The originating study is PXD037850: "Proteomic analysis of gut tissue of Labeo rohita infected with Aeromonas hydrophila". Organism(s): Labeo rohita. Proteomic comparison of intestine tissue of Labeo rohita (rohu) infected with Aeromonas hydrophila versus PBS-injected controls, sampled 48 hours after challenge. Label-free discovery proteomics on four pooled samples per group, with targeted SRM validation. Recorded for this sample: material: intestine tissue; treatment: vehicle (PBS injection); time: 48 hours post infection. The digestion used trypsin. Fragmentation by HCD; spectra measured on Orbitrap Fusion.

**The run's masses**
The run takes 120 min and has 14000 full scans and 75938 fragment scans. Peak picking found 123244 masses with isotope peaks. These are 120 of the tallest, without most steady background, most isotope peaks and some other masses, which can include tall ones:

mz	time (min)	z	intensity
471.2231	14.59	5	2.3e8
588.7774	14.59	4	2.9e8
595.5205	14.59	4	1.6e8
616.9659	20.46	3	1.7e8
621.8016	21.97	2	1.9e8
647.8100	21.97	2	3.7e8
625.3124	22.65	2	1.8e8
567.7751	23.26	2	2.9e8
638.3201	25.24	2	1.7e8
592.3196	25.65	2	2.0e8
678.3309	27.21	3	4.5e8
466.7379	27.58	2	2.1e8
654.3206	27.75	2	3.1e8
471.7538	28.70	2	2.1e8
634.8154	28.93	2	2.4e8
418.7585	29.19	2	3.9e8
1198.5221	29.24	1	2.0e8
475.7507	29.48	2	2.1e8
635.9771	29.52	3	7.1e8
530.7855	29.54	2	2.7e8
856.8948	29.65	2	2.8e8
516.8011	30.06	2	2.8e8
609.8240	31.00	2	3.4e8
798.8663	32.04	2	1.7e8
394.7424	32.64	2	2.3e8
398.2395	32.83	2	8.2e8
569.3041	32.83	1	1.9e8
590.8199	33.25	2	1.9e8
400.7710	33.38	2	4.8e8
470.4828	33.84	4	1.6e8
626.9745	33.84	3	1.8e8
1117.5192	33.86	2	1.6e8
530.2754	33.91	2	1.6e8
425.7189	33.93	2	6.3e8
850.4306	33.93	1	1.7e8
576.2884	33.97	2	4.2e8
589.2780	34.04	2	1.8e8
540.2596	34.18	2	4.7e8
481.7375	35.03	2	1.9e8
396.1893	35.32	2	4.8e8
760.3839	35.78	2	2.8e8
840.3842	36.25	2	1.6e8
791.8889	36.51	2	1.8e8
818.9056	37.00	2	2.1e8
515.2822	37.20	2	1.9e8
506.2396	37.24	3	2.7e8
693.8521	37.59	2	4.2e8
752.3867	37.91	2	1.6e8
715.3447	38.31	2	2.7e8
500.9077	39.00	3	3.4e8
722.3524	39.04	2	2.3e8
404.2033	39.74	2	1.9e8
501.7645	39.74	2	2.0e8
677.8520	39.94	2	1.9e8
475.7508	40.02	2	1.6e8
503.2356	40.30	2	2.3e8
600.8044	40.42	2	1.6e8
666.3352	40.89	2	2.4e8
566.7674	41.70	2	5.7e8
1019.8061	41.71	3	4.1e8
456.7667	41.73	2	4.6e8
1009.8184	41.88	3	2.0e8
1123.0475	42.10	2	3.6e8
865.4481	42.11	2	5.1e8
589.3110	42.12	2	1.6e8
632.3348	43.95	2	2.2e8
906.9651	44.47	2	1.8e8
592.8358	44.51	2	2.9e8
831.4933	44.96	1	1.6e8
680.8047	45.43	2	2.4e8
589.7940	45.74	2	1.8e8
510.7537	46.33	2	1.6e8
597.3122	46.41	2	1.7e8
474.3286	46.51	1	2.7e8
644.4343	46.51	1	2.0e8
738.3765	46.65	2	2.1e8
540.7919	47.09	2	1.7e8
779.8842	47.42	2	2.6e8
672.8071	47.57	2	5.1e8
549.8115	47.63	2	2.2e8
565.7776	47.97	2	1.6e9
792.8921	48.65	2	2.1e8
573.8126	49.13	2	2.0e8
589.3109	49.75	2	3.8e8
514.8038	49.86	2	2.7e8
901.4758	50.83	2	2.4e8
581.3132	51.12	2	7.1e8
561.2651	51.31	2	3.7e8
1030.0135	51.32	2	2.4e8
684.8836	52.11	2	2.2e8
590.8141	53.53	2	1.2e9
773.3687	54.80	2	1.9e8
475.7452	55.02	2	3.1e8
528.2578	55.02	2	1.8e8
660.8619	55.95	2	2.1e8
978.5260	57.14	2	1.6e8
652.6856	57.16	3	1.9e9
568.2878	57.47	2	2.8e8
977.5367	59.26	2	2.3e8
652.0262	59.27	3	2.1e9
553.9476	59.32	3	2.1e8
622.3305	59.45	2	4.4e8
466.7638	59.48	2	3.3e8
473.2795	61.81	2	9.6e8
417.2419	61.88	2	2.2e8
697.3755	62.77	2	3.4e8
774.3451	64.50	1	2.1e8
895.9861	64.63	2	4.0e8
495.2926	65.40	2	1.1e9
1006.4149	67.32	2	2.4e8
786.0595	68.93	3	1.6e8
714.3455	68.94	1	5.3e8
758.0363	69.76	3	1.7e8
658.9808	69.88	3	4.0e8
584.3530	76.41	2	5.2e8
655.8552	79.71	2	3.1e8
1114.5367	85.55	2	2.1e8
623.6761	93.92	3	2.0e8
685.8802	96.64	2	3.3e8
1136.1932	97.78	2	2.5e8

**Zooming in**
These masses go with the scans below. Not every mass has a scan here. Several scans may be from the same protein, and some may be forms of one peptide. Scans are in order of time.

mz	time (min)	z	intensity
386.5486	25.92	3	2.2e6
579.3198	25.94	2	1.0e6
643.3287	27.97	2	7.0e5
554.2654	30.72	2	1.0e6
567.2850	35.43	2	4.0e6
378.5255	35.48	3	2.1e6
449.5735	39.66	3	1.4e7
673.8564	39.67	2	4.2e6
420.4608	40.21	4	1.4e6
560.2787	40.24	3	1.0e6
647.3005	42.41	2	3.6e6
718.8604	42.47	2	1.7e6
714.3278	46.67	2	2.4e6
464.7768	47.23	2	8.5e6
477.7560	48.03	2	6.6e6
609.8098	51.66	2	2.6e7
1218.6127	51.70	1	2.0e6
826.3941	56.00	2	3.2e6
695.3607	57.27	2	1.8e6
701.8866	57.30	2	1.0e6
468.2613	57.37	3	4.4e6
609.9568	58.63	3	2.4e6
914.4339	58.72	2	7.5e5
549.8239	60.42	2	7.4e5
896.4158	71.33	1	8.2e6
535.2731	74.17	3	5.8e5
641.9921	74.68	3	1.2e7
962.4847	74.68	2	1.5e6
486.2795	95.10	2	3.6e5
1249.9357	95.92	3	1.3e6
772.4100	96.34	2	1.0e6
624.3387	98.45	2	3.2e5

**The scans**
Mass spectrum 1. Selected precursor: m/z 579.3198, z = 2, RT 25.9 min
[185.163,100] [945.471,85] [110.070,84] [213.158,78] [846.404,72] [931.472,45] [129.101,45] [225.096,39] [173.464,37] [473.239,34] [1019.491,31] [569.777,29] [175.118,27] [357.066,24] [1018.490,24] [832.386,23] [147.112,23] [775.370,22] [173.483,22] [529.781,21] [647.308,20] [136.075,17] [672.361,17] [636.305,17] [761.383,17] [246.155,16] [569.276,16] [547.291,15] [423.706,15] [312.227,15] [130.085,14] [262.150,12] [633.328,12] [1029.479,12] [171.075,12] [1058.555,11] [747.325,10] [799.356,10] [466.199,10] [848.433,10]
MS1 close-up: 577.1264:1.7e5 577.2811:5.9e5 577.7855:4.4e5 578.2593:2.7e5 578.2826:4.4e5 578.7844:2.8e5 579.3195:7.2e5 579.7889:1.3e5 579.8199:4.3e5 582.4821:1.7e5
Sequence: VLVAQHEAYK
Estimated confidence: confident
Protein: Electron transfer flavoprotein subunit alpha (ROHU_021115, A0A498N072)
Peak labels: a2 (185.163) | y8 (945.471) | immonium H (110.070) | b2 (213.158) | y7 (846.404) | y1-H2O (129.101) | y8++ (473.239) | y1 (147.112) | y6 (775.370) | y9++ (529.781) | y5 (647.308) | immonium Y (136.075) | y7++ (423.706) | b3 (312.227) | y1-NH3 (130.085) | y9 (1058.555) | int AQHE (466.199)

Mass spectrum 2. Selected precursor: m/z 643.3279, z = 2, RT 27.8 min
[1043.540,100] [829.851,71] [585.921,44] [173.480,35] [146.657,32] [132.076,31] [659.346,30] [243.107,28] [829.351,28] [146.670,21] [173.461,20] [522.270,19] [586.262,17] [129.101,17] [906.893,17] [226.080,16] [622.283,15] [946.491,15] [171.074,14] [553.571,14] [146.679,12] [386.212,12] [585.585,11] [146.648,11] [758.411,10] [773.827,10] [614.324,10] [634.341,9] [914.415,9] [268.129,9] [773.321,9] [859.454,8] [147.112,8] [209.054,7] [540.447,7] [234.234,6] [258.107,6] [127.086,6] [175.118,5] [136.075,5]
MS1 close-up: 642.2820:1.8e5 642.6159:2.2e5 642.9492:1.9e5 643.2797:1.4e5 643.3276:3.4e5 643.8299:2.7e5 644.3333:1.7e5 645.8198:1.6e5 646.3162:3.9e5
Sequence: NQPSTVSSVPNR
Estimated confidence: confident
Protein: RING-type E3 ubiquitin transferase (ROHU_007986, A0A498MAL6)
Peak labels: y10 (1043.540) | y6 (659.346) | b2 (243.107) | y10++ (522.270) | b2-NH3 (226.080) | y9 (946.491) | y3 (386.212) | y7 (758.411) | y8 (859.454) | y1 (175.118)

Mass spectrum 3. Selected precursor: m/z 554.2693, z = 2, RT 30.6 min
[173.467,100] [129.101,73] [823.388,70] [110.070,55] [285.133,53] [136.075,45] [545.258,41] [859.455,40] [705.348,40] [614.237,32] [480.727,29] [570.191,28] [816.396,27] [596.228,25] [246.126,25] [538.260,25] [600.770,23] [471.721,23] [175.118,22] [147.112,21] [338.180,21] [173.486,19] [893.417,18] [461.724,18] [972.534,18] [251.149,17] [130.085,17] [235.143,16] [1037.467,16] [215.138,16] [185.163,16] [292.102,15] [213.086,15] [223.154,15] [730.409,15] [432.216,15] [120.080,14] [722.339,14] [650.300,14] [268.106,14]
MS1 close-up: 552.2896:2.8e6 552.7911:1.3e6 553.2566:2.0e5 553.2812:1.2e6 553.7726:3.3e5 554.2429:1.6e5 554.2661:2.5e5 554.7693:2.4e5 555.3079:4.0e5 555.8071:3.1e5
Sequence: no peptide assigned

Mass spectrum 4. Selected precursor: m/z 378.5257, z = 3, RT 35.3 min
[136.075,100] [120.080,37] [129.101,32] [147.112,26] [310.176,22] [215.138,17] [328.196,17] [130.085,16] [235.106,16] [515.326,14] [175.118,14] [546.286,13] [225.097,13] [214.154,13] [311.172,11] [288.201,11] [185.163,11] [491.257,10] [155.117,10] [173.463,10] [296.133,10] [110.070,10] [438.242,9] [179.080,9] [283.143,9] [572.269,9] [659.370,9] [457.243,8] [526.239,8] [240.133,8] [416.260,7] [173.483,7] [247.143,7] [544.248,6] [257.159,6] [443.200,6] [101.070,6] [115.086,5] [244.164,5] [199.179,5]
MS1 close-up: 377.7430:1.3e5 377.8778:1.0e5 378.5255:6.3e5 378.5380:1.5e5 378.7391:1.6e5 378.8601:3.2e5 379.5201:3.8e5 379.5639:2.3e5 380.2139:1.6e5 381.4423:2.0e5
Sequence: KQAYADFYK
Estimated confidence: confident
Protein: Cytochrome c oxidase subunit 6C (H4Q32_012496, A0ABQ8MM03)
Peak labels: immonium Y (136.075) | b2-H2O++ (120.080) | y1-H2O (129.101) | y1 (147.112) | y2 (310.176) | b3 (328.196) | y1-NH3 (130.085) | int AY (235.106) | b3-NH3 (311.172) | b4 (491.257) | y4 (572.269) | y3 (457.243) | b2-NH3 (240.133) | b2 (257.159) | immonium Q (101.070)

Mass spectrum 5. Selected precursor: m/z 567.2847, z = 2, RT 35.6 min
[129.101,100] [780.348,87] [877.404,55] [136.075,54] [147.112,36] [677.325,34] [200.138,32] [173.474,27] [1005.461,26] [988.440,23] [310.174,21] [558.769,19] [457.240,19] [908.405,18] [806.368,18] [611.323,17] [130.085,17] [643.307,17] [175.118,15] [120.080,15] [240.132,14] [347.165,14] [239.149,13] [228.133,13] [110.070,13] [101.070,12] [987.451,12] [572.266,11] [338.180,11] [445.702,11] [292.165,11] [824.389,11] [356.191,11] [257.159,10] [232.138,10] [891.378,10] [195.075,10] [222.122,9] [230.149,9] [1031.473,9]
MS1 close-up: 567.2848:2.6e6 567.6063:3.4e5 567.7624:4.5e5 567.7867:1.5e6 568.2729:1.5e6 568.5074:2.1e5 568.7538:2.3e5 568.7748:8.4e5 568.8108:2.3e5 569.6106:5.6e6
The same neutral mass as scan 4, in a different charge state and at about the same time. Shared peaks include scan 4's b2, y1, y2, y3 and y4.
Sequence: KQAYADFYK
Estimated confidence: confident
Protein: Cytochrome c oxidase subunit 6C (H4Q32_012496, A0ABQ8MM03)
Peak labels: y1-H2O (129.101) | y7 (877.404) | immonium Y (136.075) | y1 (147.112) | b6 (677.325) | y8 (1005.461) | y8-NH3 (988.440) | y2 (310.174) | p-NH3++ (558.769) | y3 (457.240) | y6 (806.368) | y1-NH3 (130.085) | y5 (643.307) | immonium F (120.080) | b2-NH3 (240.132) | b2-H2O (239.149) | immonium Q (101.070) | b8 (987.451) | y4 (572.266) | y2-H2O (292.165) | b7 (824.389) | b2 (257.159)

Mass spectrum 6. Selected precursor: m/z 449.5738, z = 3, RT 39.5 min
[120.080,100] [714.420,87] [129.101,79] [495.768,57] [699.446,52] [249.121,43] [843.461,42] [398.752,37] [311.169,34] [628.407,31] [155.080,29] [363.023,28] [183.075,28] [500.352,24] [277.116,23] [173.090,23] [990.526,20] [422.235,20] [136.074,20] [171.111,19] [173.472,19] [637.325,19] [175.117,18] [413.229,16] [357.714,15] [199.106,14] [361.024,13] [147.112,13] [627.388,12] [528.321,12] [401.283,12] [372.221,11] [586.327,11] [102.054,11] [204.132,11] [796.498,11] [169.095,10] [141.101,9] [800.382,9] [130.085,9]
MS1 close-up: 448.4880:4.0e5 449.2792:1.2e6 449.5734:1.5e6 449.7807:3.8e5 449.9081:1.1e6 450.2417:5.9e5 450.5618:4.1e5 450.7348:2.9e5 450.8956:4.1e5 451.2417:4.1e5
Sequence: EAGVFESVRPAGK
Estimated confidence: confident
Protein: Cytochrome c oxidase subunit 6C (H4Q32_012496, A0ABQ8MM03)
Peak labels: immonium F (120.080) | y7 (714.420) | y1-H2O (129.101) | y9++ (495.768) | int FE-CO (249.121) | y8 (843.461) | b2-H2O (183.075) | int FE (277.116) | a2 (173.090) | y9 (990.526) | y8++ (422.235) | y8-H2O++ (413.229) | y7++ (357.714) | y1 (147.112) | y6 (627.388) | y5 (528.321) | y4 (372.221) | a1 (102.054) | y2 (204.132) | int PA (169.095) | int PA-CO (141.101) | y1-NH3 (130.085)

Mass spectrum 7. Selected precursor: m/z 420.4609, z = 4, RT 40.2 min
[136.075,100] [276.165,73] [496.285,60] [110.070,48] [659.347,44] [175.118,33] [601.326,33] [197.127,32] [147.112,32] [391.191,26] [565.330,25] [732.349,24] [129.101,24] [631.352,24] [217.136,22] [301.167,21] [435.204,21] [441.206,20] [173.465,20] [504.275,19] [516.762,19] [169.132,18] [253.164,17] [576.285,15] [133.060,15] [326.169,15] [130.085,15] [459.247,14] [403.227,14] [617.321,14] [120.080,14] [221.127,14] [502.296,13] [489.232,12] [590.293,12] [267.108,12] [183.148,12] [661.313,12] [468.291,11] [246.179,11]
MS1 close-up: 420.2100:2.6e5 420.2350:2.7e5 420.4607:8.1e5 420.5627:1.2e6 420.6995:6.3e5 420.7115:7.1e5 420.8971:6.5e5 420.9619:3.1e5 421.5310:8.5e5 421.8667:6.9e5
Sequence: LMLHESVHDDVVER
Estimated confidence: confident
Protein: Alpha-aminoadipic semialdehyde dehydrogenase (H4Q32_024149, A0ABQ8KYT1)
Peak labels: immonium H (110.070) | y1 (175.118) | y6 (732.349) | a2 (217.136) | y7++ (435.204) | y11+++ (441.206) | y3 (403.227) | y5 (617.321) | y4 (502.296)

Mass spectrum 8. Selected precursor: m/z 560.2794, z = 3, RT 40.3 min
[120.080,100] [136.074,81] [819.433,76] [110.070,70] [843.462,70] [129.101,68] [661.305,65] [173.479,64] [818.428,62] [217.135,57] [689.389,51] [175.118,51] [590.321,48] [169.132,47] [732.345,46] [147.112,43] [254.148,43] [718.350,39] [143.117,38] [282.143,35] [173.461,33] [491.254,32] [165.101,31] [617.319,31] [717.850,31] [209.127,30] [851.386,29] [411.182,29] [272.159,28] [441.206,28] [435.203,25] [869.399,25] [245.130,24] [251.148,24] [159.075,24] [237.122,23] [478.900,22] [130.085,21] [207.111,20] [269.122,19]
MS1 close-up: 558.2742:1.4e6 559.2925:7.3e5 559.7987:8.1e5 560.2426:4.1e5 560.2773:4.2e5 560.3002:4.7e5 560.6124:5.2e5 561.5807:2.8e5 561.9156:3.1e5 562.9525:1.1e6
The same neutral mass as scan 7, at another charge and at about the same time. The peaks in common include scan 7's y1, y5, y6, y7++ and y11+++.
Sequence: LMLHESVHDDVVER
Estimated confidence: fairly confident
Protein: Alpha-aminoadipic semialdehyde dehydrogenase (H4Q32_024149, A0ABQ8KYT1)
Peak labels: immonium H (110.070) | y11++ (661.305) | a2 (217.135) | y1 (175.118) | y6 (732.345) | y12++ 13C (718.350) | y5 (617.319) | y12++ (717.850) | y7-H2O (851.386) | y11+++ (441.206) | y7++ (435.203) | y7 (869.399) | b2 (245.130) | y12+++ (478.900)

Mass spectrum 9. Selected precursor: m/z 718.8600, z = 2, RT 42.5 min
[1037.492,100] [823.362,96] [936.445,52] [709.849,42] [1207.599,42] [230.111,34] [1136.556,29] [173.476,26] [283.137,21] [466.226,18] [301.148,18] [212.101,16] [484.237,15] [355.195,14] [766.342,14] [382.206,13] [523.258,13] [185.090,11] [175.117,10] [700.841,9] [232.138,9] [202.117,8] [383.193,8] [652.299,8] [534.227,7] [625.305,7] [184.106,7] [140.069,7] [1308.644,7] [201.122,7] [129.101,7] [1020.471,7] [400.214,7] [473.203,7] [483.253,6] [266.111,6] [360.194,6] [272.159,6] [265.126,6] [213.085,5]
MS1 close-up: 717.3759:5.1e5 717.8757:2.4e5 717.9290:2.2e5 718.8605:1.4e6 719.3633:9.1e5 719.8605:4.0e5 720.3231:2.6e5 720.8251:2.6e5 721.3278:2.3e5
Sequence: QTAVTLGNEYQGR
Estimated confidence: confident
Protein: Myelin-associated glyco-like isoform X1 (ROHU_028615, A0A498M5V5)
Peak labels: y9 (1037.492) | y7 (823.362) | y8 (936.445) | p-H2O++ (709.849) | y11 (1207.599) | b2 (230.111) | y10 (1136.556) | b3-H2O (283.137) | b3 (301.148) | b2-H2O (212.101) | b5-NH3 (484.237) | y6 (766.342) | b4-H2O (382.206) | y4 (523.258) | y1 (175.117) | y2 (232.138) | a2 (202.117) | b4-NH3 (383.193) | y5 (652.299) | y12 (1308.644) | int VT (201.122) | y9-NH3 (1020.471) | b4 (400.214) | b5-H2O (483.253) | y3 (360.194) | int TAV (272.159) | b2-NH3 (213.085)

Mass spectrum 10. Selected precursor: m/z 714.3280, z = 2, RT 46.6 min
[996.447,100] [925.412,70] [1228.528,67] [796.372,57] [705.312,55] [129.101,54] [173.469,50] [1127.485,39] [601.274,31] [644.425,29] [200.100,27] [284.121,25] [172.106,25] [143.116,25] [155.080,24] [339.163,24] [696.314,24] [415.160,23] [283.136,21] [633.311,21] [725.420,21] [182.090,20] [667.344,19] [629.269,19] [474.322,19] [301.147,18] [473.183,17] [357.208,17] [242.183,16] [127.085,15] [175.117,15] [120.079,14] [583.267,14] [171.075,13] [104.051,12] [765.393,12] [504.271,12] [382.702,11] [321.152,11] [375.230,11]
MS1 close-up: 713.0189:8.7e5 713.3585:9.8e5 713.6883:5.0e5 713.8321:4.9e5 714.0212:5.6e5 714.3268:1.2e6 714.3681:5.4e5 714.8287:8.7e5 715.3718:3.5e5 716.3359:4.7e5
Sequence: QATMAEYEETVR
Estimated confidence: confident
Protein: Alpha-aminoadipic semialdehyde dehydrogenase (H4Q32_024149, A0ABQ8KYT1)
Peak labels: y8 (996.447) | y7 (925.412) | y10 (1228.528) | y6 (796.372) | p-H2O++ (705.312) | y9 (1127.485) | b2 (200.100) | b3-NH3 (284.121) | a2 (172.106) | b4-NH3 (415.160) | b3-H2O (283.136) | y5 (633.311) | b2-H2O (182.090) | b3 (301.147) | y1 (175.117) | immonium M (104.051) | y4 (504.271) | y3 (375.230)

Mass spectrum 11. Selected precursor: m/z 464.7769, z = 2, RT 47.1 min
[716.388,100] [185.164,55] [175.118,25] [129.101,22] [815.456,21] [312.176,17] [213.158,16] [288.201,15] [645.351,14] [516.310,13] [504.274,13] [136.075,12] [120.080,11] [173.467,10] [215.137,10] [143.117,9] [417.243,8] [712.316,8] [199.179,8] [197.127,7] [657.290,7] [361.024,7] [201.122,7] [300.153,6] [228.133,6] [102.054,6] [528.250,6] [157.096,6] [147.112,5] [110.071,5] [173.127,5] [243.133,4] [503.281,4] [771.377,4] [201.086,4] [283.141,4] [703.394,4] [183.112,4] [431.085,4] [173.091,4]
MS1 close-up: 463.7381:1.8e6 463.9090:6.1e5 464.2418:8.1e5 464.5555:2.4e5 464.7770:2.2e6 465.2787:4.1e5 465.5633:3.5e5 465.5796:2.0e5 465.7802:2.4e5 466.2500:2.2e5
Sequence: IVAEVLER
Estimated confidence: confident
Protein: Alpha-aminoadipic semialdehyde dehydrogenase (H4Q32_024149, A0ABQ8KYT1)
Peak labels: y6 (716.388) | a2 (185.164) | y1 (175.118) | y7 (815.456) | b2 (213.158) | y5 (645.351) | y4 (516.310) | int LE-CO (215.137) | y3 (417.243) | int VAE (300.153) | immonium E (102.054) | int LE (243.133) | int AE (201.086) | int AE-CO (173.091)

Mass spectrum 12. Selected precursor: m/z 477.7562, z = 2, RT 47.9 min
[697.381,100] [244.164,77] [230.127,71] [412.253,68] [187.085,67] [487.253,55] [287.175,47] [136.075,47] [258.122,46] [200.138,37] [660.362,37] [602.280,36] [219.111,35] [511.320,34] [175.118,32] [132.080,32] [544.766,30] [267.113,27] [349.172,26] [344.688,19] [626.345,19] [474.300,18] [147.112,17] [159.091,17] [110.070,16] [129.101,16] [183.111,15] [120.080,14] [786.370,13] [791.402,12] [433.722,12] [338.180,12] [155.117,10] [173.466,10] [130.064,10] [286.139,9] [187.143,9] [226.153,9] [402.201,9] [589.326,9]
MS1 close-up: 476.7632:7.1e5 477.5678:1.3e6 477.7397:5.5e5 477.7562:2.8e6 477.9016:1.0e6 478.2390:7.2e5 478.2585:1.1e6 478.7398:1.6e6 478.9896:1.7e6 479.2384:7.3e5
Sequence: AWADVPAPK
Estimated confidence: confident
Protein: Alpha-aminoadipic semialdehyde dehydrogenase (H4Q32_024149, A0ABQ8KYT1)
Peak labels: y7 (697.381) | y2 (244.164) | a2 (230.127) | y4 (412.253) | b2 (258.122) | y5 (511.320) | y6 (626.345) | y1 (147.112) | immonium W (159.091) | y1-H2O (129.101) | y8-NH3++ (433.722) | int ADV (286.139) | y2-H2O (226.153)

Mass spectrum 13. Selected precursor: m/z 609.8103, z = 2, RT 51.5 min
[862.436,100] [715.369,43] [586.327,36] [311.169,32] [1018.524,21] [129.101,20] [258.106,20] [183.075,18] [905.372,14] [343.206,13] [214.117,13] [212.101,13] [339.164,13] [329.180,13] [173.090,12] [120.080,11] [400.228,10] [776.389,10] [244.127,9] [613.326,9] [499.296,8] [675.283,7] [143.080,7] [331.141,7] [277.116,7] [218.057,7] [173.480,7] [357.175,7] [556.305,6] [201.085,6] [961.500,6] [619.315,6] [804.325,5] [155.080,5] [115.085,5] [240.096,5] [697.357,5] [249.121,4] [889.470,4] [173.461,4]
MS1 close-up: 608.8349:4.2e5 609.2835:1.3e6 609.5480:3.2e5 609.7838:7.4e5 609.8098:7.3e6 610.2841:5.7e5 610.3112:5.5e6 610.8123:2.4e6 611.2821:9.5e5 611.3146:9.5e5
Compared with scan 6, the neutral mass is about 128.09 Da lighter. Shifted by that mass: scan 6's y4 to 244.127 (y3 here), y5 to 400.228 (y4 here), y6 to 499.296 (y5 here), y7 to 586.327 (y6 here), y8 to 715.369 (y7 here).
Sequence: EAGVFESVRPAG
Estimated confidence: confident
Protein: Cytochrome c oxidase subunit 6C (H4Q32_012496, A0ABQ8MM03)
Peak labels: y8 (862.436) | y7 (715.369) | y6 (586.327) | y10 (1018.524) | b3 (258.106) | b2-H2O (183.075) | int SVR (343.206) | b4-H2O (339.164) | a4 (329.180) | a2 (173.090) | immonium F (120.080) | y4 (400.228) | y3 (244.127) | y5 (499.296) | int FE (277.116) | b4 (357.175) | b2 (201.085) | y9 (961.500) | b3-H2O (240.096) | y7-H2O (697.357) | int FE-CO (249.121)

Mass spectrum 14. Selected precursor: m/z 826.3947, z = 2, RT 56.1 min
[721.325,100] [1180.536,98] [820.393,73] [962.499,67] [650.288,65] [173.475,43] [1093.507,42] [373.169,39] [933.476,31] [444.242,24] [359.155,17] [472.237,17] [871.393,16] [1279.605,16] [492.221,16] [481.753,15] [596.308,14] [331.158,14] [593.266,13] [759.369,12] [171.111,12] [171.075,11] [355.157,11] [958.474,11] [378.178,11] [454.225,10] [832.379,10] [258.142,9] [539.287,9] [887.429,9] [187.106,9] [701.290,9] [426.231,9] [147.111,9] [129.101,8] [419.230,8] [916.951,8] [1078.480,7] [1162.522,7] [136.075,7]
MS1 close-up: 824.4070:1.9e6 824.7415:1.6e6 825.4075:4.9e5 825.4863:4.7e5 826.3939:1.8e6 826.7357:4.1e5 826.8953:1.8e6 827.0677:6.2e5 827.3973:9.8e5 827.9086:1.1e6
Sequence: LGSDVSC[Carbamidomethyl]LVAGTNC[Carbamidomethyl]AK
Estimated confidence: confident
Protein: Electron transfer flavoprotein subunit alpha (ROHU_021115, A0A498N072)
Peak labels: y7 (721.325) | y11 (1180.536) | y8 (820.393) | y6 (650.288) | y10 (1093.507) | b4 (373.169) | y9 (933.476) | a5 (444.242) | int GSDV (359.155) | b5 (472.237) | y12 (1279.605) | y4 (492.221) | y5 (593.266) | b2 (171.111) | b4-H2O (355.157) | y3 (378.178) | b5-H2O (454.225) | b8 (832.379) | b3 (258.142) | int VS (187.106) | b7-H2O (701.290) | y1 (147.111) | y1-H2O (129.101) | y11-H2O (1162.522)

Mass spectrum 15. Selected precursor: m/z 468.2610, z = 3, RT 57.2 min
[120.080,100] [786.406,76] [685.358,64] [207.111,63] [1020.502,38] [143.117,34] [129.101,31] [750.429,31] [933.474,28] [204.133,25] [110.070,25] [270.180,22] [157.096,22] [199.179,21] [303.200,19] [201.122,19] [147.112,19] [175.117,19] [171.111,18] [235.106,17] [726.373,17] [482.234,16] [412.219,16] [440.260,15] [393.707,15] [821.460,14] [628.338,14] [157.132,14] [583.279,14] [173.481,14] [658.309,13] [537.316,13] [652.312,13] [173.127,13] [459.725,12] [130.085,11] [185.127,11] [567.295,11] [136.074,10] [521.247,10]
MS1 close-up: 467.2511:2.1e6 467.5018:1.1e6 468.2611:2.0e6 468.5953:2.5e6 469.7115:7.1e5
Sequence: VGLLSFTGSTHVGK
Estimated confidence: confident
Protein: Alpha-aminoadipic semialdehyde dehydrogenase (H4Q32_024149, A0ABQ8KYT1)
Peak labels: immonium F (120.080) | y8 (786.406) | y7 (685.358) | int SF-CO (207.111) | y10 (1020.502) | int GL-CO (143.117) | a2 (129.101) | y9 (933.474) | y2 (204.133) | immonium H (110.070) | b3 (270.180) | b2 (157.096) | y3 (303.200) | int LS (201.122) | y1 (147.112) | int GL (171.111) | int SF (235.106) | y4 (440.260) | y8++ (393.707) | y6 (628.338) | int LS-CO (173.127) | y1-NH3 (130.085) | y11++ (567.295)

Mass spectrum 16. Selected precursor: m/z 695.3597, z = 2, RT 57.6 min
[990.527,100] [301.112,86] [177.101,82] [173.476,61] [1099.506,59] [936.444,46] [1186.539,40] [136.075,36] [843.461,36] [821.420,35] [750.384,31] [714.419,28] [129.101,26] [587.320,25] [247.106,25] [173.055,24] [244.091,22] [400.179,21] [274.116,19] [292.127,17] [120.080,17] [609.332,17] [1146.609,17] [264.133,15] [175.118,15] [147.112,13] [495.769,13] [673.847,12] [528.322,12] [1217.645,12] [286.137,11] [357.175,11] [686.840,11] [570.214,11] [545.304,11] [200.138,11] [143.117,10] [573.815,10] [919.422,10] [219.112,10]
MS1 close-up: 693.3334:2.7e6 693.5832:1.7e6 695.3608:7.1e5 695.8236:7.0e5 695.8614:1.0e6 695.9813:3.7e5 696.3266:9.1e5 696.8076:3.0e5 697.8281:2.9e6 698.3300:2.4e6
Against scan 6, this peptide measures about 43.01 Da heavier. The peaks in common include scan 6's y1, y5, y7, y8, y9 and y9++.
Sequence: [Carbamyl]-EAGVFESVRPAGK
Estimated confidence: fairly confident
Protein: Cytochrome c oxidase subunit 6C (H4Q32_012496, A0ABQ8MM03)
Peak labels: y9 (990.527) | b3 (301.112) | y8 (843.461) | y7 (714.419) | y1-H2O (129.101) | b1 (173.055) | b2 (244.091) | b4 (400.179) | immonium F (120.080) | y12++ (609.332) | y11 (1146.609) | y1 (147.112) | y9++ (495.769) | y5 (528.322) | y12 (1217.645) | p-NH3++ (686.840) | y10++ (545.304) | y11++ (573.815)

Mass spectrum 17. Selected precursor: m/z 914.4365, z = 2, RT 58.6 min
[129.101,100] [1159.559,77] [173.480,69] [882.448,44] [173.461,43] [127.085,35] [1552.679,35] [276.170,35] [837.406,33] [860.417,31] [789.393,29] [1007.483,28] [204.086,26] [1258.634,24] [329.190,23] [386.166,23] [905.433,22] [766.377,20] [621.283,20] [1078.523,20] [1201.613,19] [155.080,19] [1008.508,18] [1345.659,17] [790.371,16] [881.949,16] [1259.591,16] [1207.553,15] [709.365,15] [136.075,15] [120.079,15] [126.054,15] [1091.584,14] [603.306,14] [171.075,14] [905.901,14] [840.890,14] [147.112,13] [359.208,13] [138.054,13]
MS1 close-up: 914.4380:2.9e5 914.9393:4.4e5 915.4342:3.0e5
Sequence: FKTEDEAFAWNNEVK
Estimated confidence: fairly confident
Protein: Alpha-aminoadipic semialdehyde dehydrogenase (H4Q32_024149, A0ABQ8KYT1)
Peak labels: y1-H2O (129.101) | y13 (1552.679) | b2 (276.170) | y7 (860.417) | y8 (1007.483) | b5 (621.283) | y9 (1078.523) | y10 (1207.553) | immonium F (120.079) | y5 (603.306) | y14++ (840.890) | y1 (147.112) | b3-H2O (359.208)

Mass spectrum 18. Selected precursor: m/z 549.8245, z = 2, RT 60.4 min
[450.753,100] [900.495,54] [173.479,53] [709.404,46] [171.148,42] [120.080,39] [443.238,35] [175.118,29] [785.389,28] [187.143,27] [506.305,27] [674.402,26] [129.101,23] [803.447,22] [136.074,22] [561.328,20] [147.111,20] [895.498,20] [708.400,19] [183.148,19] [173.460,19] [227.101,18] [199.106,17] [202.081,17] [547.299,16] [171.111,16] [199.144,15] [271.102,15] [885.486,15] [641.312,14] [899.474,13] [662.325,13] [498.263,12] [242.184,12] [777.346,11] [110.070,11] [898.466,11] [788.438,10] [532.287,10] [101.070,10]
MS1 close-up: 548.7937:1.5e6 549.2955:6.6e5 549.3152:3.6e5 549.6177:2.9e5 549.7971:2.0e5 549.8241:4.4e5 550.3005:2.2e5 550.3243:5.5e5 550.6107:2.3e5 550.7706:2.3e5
Sequence: VVPELTEALK
Estimated confidence: fairly confident
Protein: Electron transfer flavoprotein subunit alpha (ROHU_021115, A0A498N072)
Peak labels: y8++ (450.753) | y8 (900.495) | a2 (171.148) | y6 (674.402) | y1-H2O (129.101) | y7 (803.447) | y5 (561.328) | y1 (147.111) | b2 (199.144) | int PELTEA (641.312) | y2-H2O (242.184)

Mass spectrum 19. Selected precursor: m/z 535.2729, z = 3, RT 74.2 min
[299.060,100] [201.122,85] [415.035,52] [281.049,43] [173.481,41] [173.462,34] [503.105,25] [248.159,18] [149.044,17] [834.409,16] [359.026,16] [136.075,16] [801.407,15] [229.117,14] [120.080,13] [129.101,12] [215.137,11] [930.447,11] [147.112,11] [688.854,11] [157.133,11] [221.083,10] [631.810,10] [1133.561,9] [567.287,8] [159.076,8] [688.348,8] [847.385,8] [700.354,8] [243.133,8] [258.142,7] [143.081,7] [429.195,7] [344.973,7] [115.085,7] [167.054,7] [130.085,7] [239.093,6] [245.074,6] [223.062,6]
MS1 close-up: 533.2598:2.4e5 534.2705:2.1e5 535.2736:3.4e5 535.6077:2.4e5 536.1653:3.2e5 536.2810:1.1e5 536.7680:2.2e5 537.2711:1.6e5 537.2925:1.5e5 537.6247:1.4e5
Sequence: DIIEDAIDDKLDTK
Estimated confidence: fairly confident
Protein: Syntaxin-binding protein 1 (ROHU_029393, A0A498LXI8)
Peak labels: a2 (201.122) | y2 (248.159) | y7 (834.409) | b2 (229.117) | y1-H2O (129.101) | y1 (147.112) | y12++ 13C (688.854) | y11++ (631.810) | y10 (1133.561) | y10++ (567.287) | y12++ (688.348) | int IEDA (429.195) | y1-NH3 (130.085)

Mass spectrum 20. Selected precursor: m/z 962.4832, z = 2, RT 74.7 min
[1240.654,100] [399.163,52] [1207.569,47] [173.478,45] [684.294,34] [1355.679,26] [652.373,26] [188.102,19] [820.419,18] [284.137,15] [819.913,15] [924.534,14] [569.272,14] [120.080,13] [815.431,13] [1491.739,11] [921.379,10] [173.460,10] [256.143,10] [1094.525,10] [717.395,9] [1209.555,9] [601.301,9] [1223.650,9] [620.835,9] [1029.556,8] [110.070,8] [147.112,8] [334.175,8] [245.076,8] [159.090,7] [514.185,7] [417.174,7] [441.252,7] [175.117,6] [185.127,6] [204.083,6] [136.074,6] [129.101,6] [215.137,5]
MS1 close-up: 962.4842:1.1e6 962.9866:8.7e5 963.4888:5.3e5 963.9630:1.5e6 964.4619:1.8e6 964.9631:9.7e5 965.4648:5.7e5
Sequence: IGDPWDPNTLYGPLHTK
Estimated confidence: fairly confident
Protein: Alpha-aminoadipic semialdehyde dehydrogenase (H4Q32_024149, A0ABQ8KYT1)
Peak labels: y11 (1240.654) | int DPW (399.163) | b6 (684.294) | y12 (1355.679) | y6 (652.373) | y14++ 13C (820.419) | int PW (284.137) | y14++ (819.913) | b5 (569.272) | y7 (815.431) | int PW-CO (256.143) | y11-NH3 (1223.650) | y11++ (620.835) | y9 (1029.556) | immonium H (110.070) | y1 (147.112) | int LYG (334.175) | immonium W (159.090) | int DPWD (514.185) | immonium Y (136.074) | y1-H2O (129.101) | int TL (215.137)

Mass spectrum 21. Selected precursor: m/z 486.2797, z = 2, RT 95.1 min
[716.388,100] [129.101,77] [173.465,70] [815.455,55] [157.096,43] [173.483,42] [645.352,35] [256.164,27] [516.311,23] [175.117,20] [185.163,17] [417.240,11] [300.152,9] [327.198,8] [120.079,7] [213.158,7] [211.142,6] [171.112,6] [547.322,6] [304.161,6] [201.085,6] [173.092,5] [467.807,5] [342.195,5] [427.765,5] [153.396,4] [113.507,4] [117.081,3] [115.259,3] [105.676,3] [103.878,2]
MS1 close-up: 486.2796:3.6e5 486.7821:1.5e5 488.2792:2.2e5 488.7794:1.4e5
Against scan 11, the neutral mass is about 43.01 Da heavier. Recurring here: scan 11's y1, y3, y4, y5, y6 and y7. Shifted by that mass: that scan's b2 to 256.164.
Sequence: [Carbamyl]-IVAEVLER
Estimated confidence: fairly confident
Protein: Alpha-aminoadipic semialdehyde dehydrogenase (H4Q32_024149, A0ABQ8KYT1)
Peak labels: y6 (716.388) | a1 (129.101) | y7 (815.455) | b1 (157.096) | y5 (645.352) | b2 (256.164) | y4 (516.311) | y1 (175.117) | int VL-CO (185.163) | y3 (417.240) | int VAE (300.152) | b3 (327.198) | int VL (213.158) | int VA (171.112) | y2 (304.161) | int AE (201.085) | int AE-CO (173.092)

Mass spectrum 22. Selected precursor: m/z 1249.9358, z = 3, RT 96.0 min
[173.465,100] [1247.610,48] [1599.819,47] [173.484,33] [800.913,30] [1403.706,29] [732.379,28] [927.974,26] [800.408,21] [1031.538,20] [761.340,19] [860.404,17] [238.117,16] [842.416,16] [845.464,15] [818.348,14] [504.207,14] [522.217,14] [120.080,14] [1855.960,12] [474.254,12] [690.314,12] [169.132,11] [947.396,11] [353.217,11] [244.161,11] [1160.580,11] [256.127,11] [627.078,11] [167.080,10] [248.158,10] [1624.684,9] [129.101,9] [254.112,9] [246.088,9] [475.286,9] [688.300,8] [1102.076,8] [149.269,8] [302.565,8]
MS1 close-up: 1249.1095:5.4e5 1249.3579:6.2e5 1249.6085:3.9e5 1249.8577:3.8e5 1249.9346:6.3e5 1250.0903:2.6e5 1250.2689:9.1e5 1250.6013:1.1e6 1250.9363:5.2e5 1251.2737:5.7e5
Sequence: GTSFEPAAVEGGSATSEEVSPSAPVGVSEWLEQNLTK
Estimated confidence: fairly confident
Protein: Electron transfer flavoprotein subunit alpha (ROHU_021115, A0A498N072)
Peak labels: y10 (1247.610) | y14 (1599.819) | y14++ 13C (800.913) | y12 (1403.706) | y6 (732.379) | y17++ (927.974) | y14++ (800.408) | y8 (1031.538) | b8 (761.340) | b9 (860.404) | int PSA-H2O (238.117) | y7 (845.464) | b5-H2O (504.207) | b5 (522.217) | immonium F (120.080) | b7 (690.314) | int PVGV (353.217) | y9 (1160.580) | int PSA (256.127) | y2 (248.158) | y1-H2O (129.101) | y4 (475.286)

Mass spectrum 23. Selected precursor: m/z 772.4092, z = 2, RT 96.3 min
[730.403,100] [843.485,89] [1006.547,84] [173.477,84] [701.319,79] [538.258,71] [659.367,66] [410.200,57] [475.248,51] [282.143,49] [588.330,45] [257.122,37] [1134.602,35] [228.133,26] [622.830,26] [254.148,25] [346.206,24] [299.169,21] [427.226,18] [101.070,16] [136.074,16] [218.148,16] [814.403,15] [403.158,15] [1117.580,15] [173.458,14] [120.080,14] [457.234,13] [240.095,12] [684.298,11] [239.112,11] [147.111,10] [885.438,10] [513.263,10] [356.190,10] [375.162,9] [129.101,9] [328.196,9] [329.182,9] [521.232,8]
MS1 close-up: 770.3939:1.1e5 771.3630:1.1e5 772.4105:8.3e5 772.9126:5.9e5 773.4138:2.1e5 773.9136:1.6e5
Sequence: [Gln->pyro-Glu]-QAVQQYLAAIEQAK
Estimated confidence: confident
Protein: Alpha-aminoadipic semialdehyde dehydrogenase (H4Q32_024149, A0ABQ8KYT1)
Peak labels: y7 (730.403) | y8 (843.485) | y9 (1006.547) | b6 (701.319) | b5 (538.258) | y6 (659.367) | b4 (410.200) | y4 (475.248) | b3 (282.143) | y5 (588.330) | int QQ (257.122) | y10 (1134.602) | int VQ (228.133) | y11-H2O++ (622.830) | a3 (254.148) | y3 (346.206) | int AVQ (299.169) | int AVQQ (427.226) | immonium Q (101.070) | immonium Y (136.074) | y2 (218.148) | b7 (814.403) | y10-NH3 (1117.580) | y4-H2O (457.234) | b6-NH3 (684.298) | y1 (147.111) | b8 (885.438) | int VQQ (356.190) | y1-H2O (129.101) | y3-H2O (328.196) | y3-NH3 (329.182) | b5-NH3 (521.232)

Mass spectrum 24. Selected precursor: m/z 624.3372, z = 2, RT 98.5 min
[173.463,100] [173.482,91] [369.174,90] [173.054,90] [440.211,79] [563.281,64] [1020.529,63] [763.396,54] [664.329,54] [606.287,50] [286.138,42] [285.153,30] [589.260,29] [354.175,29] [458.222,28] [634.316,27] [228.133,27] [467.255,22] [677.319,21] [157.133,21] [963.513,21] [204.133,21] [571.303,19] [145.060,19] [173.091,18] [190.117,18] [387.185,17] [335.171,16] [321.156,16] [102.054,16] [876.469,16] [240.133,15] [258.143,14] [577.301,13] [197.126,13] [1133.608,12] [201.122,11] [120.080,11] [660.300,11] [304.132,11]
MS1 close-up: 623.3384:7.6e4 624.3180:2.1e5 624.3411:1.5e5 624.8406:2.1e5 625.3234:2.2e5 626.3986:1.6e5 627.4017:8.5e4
Sequence: [Carbamyl]-ALGSLVSLEMGK
Estimated confidence: fairly confident
Protein: Alpha-aminoadipic semialdehyde dehydrogenase (H4Q32_024149, A0ABQ8KYT1)
Peak labels: y10 (1020.529) | y7 (763.396) | y6 (664.329) | b3 (285.153) | b4-H2O (354.175) | b2 (228.133) | b5-H2O (467.255) | y9 (963.513) | y2 (204.133) | y3 (335.171) | immonium E (102.054) | y8 (876.469) | int LGS-H2O (240.133) | int LGS (258.143) | y5 (577.301) | y11 (1133.608)

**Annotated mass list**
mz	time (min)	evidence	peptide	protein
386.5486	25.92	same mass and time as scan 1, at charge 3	VLVAQHEAYK	Electron transfer flavoprotein subunit alpha (A0A498N072)
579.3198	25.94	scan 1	VLVAQHEAYK	Electron transfer flavoprotein subunit alpha (A0A498N072)
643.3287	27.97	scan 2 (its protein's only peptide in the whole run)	NQPSTVSSVPNR	RING-type E3 ubiquitin transferase (A0A498MAL6) (rests on one peptide)
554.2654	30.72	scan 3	no label	-
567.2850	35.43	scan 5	KQAYADFYK	Cytochrome c oxidase subunit 6C (A0ABQ8MM03)
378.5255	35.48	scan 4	KQAYADFYK	Cytochrome c oxidase subunit 6C (A0ABQ8MM03)
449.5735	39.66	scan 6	EAGVFESVRPAGK	Cytochrome c oxidase subunit 6C (A0ABQ8MM03)
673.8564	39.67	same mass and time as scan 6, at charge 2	EAGVFESVRPAGK	Cytochrome c oxidase subunit 6C (A0ABQ8MM03)
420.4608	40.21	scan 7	LMLHESVHDDVVER	Alpha-aminoadipic semialdehyde dehydrogenase (A0ABQ8KYT1)
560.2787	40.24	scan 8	LMLHESVHDDVVER	Alpha-aminoadipic semialdehyde dehydrogenase (A0ABQ8KYT1)
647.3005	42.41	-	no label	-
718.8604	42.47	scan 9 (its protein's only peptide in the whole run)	QTAVTLGNEYQGR	Myelin-associated glyco-like isoform X1 (A0A498M5V5) (rests on one peptide)
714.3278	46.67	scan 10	QATMAEYEETVR	Alpha-aminoadipic semialdehyde dehydrogenase (A0ABQ8KYT1)
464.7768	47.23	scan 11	IVAEVLER	Alpha-aminoadipic semialdehyde dehydrogenase (A0ABQ8KYT1)
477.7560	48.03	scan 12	AWADVPAPK	Alpha-aminoadipic semialdehyde dehydrogenase (A0ABQ8KYT1)
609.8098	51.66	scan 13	EAGVFESVRPAG	Cytochrome c oxidase subunit 6C (A0ABQ8MM03)
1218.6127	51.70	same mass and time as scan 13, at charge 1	EAGVFESVRPAG	Cytochrome c oxidase subunit 6C (A0ABQ8MM03)
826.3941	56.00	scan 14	LGSDVSC[Carbamidomethyl]LVAGTNC[Carbamidomethyl]AK	Electron transfer flavoprotein subunit alpha (A0A498N072)
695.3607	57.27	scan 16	[Carbamyl]-EAGVFESVRPAGK	Cytochrome c oxidase subunit 6C (A0ABQ8MM03)
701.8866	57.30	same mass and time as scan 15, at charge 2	VGLLSFTGSTHVGK	Alpha-aminoadipic semialdehyde dehydrogenase (A0ABQ8KYT1)
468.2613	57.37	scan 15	VGLLSFTGSTHVGK	Alpha-aminoadipic semialdehyde dehydrogenase (A0ABQ8KYT1)
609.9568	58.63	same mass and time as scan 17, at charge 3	FKTEDEAFAWNNEVK	Alpha-aminoadipic semialdehyde dehydrogenase (A0ABQ8KYT1)
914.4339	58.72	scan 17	FKTEDEAFAWNNEVK	Alpha-aminoadipic semialdehyde dehydrogenase (A0ABQ8KYT1)
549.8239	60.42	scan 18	VVPELTEALK	Electron transfer flavoprotein subunit alpha (A0A498N072)
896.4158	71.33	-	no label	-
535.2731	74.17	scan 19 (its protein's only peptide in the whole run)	DIIEDAIDDKLDTK	Syntaxin-binding protein 1 (A0A498LXI8) (rests on one peptide)
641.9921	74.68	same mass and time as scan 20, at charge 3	IGDPWDPNTLYGPLHTK	Alpha-aminoadipic semialdehyde dehydrogenase (A0ABQ8KYT1)
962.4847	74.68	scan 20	IGDPWDPNTLYGPLHTK	Alpha-aminoadipic semialdehyde dehydrogenase (A0ABQ8KYT1)
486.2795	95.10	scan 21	[Carbamyl]-IVAEVLER	Alpha-aminoadipic semialdehyde dehydrogenase (A0ABQ8KYT1)
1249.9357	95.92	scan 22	GTSFEPAAVEGGSATSEEVSPSAPVGVSEWLEQNLTK	Electron transfer flavoprotein subunit alpha (A0A498N072)
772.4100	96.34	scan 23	[Gln->pyro-Glu]-QAVQQYLAAIEQAK	Alpha-aminoadipic semialdehyde dehydrogenase (A0ABQ8KYT1)
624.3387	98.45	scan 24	[Carbamyl]-ALGSLVSLEMGK	Alpha-aminoadipic semialdehyde dehydrogenase (A0ABQ8KYT1)

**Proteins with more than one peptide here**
- Scans 1, 14, 18 and 22: 4 peptides of Electron transfer flavoprotein subunit alpha (ROHU_021115, A0A498N072). These scans cover residues 51-66, 80-89, 174-210 and 348-357 of its 358 residues.
- Scans 4, 5, 6, 13 and 16: 3 peptides of Cytochrome c oxidase subunit 6C (H4Q32_012496, A0ABQ8MM03). These scans cover residues 43-51 and 64-76 of its 76 residues.
- Scans 7, 8, 10, 11, 12, 15, 17, 20, 21, 23 and 24: 9 peptides of Alpha-aminoadipic semialdehyde dehydrogenase (H4Q32_024149, A0ABQ8KYT1). These scans cover residues 213-224, 232-240, 258-269, 364-371, 398-411, 497-510, 520-550 and 599-613 of its 751 residues.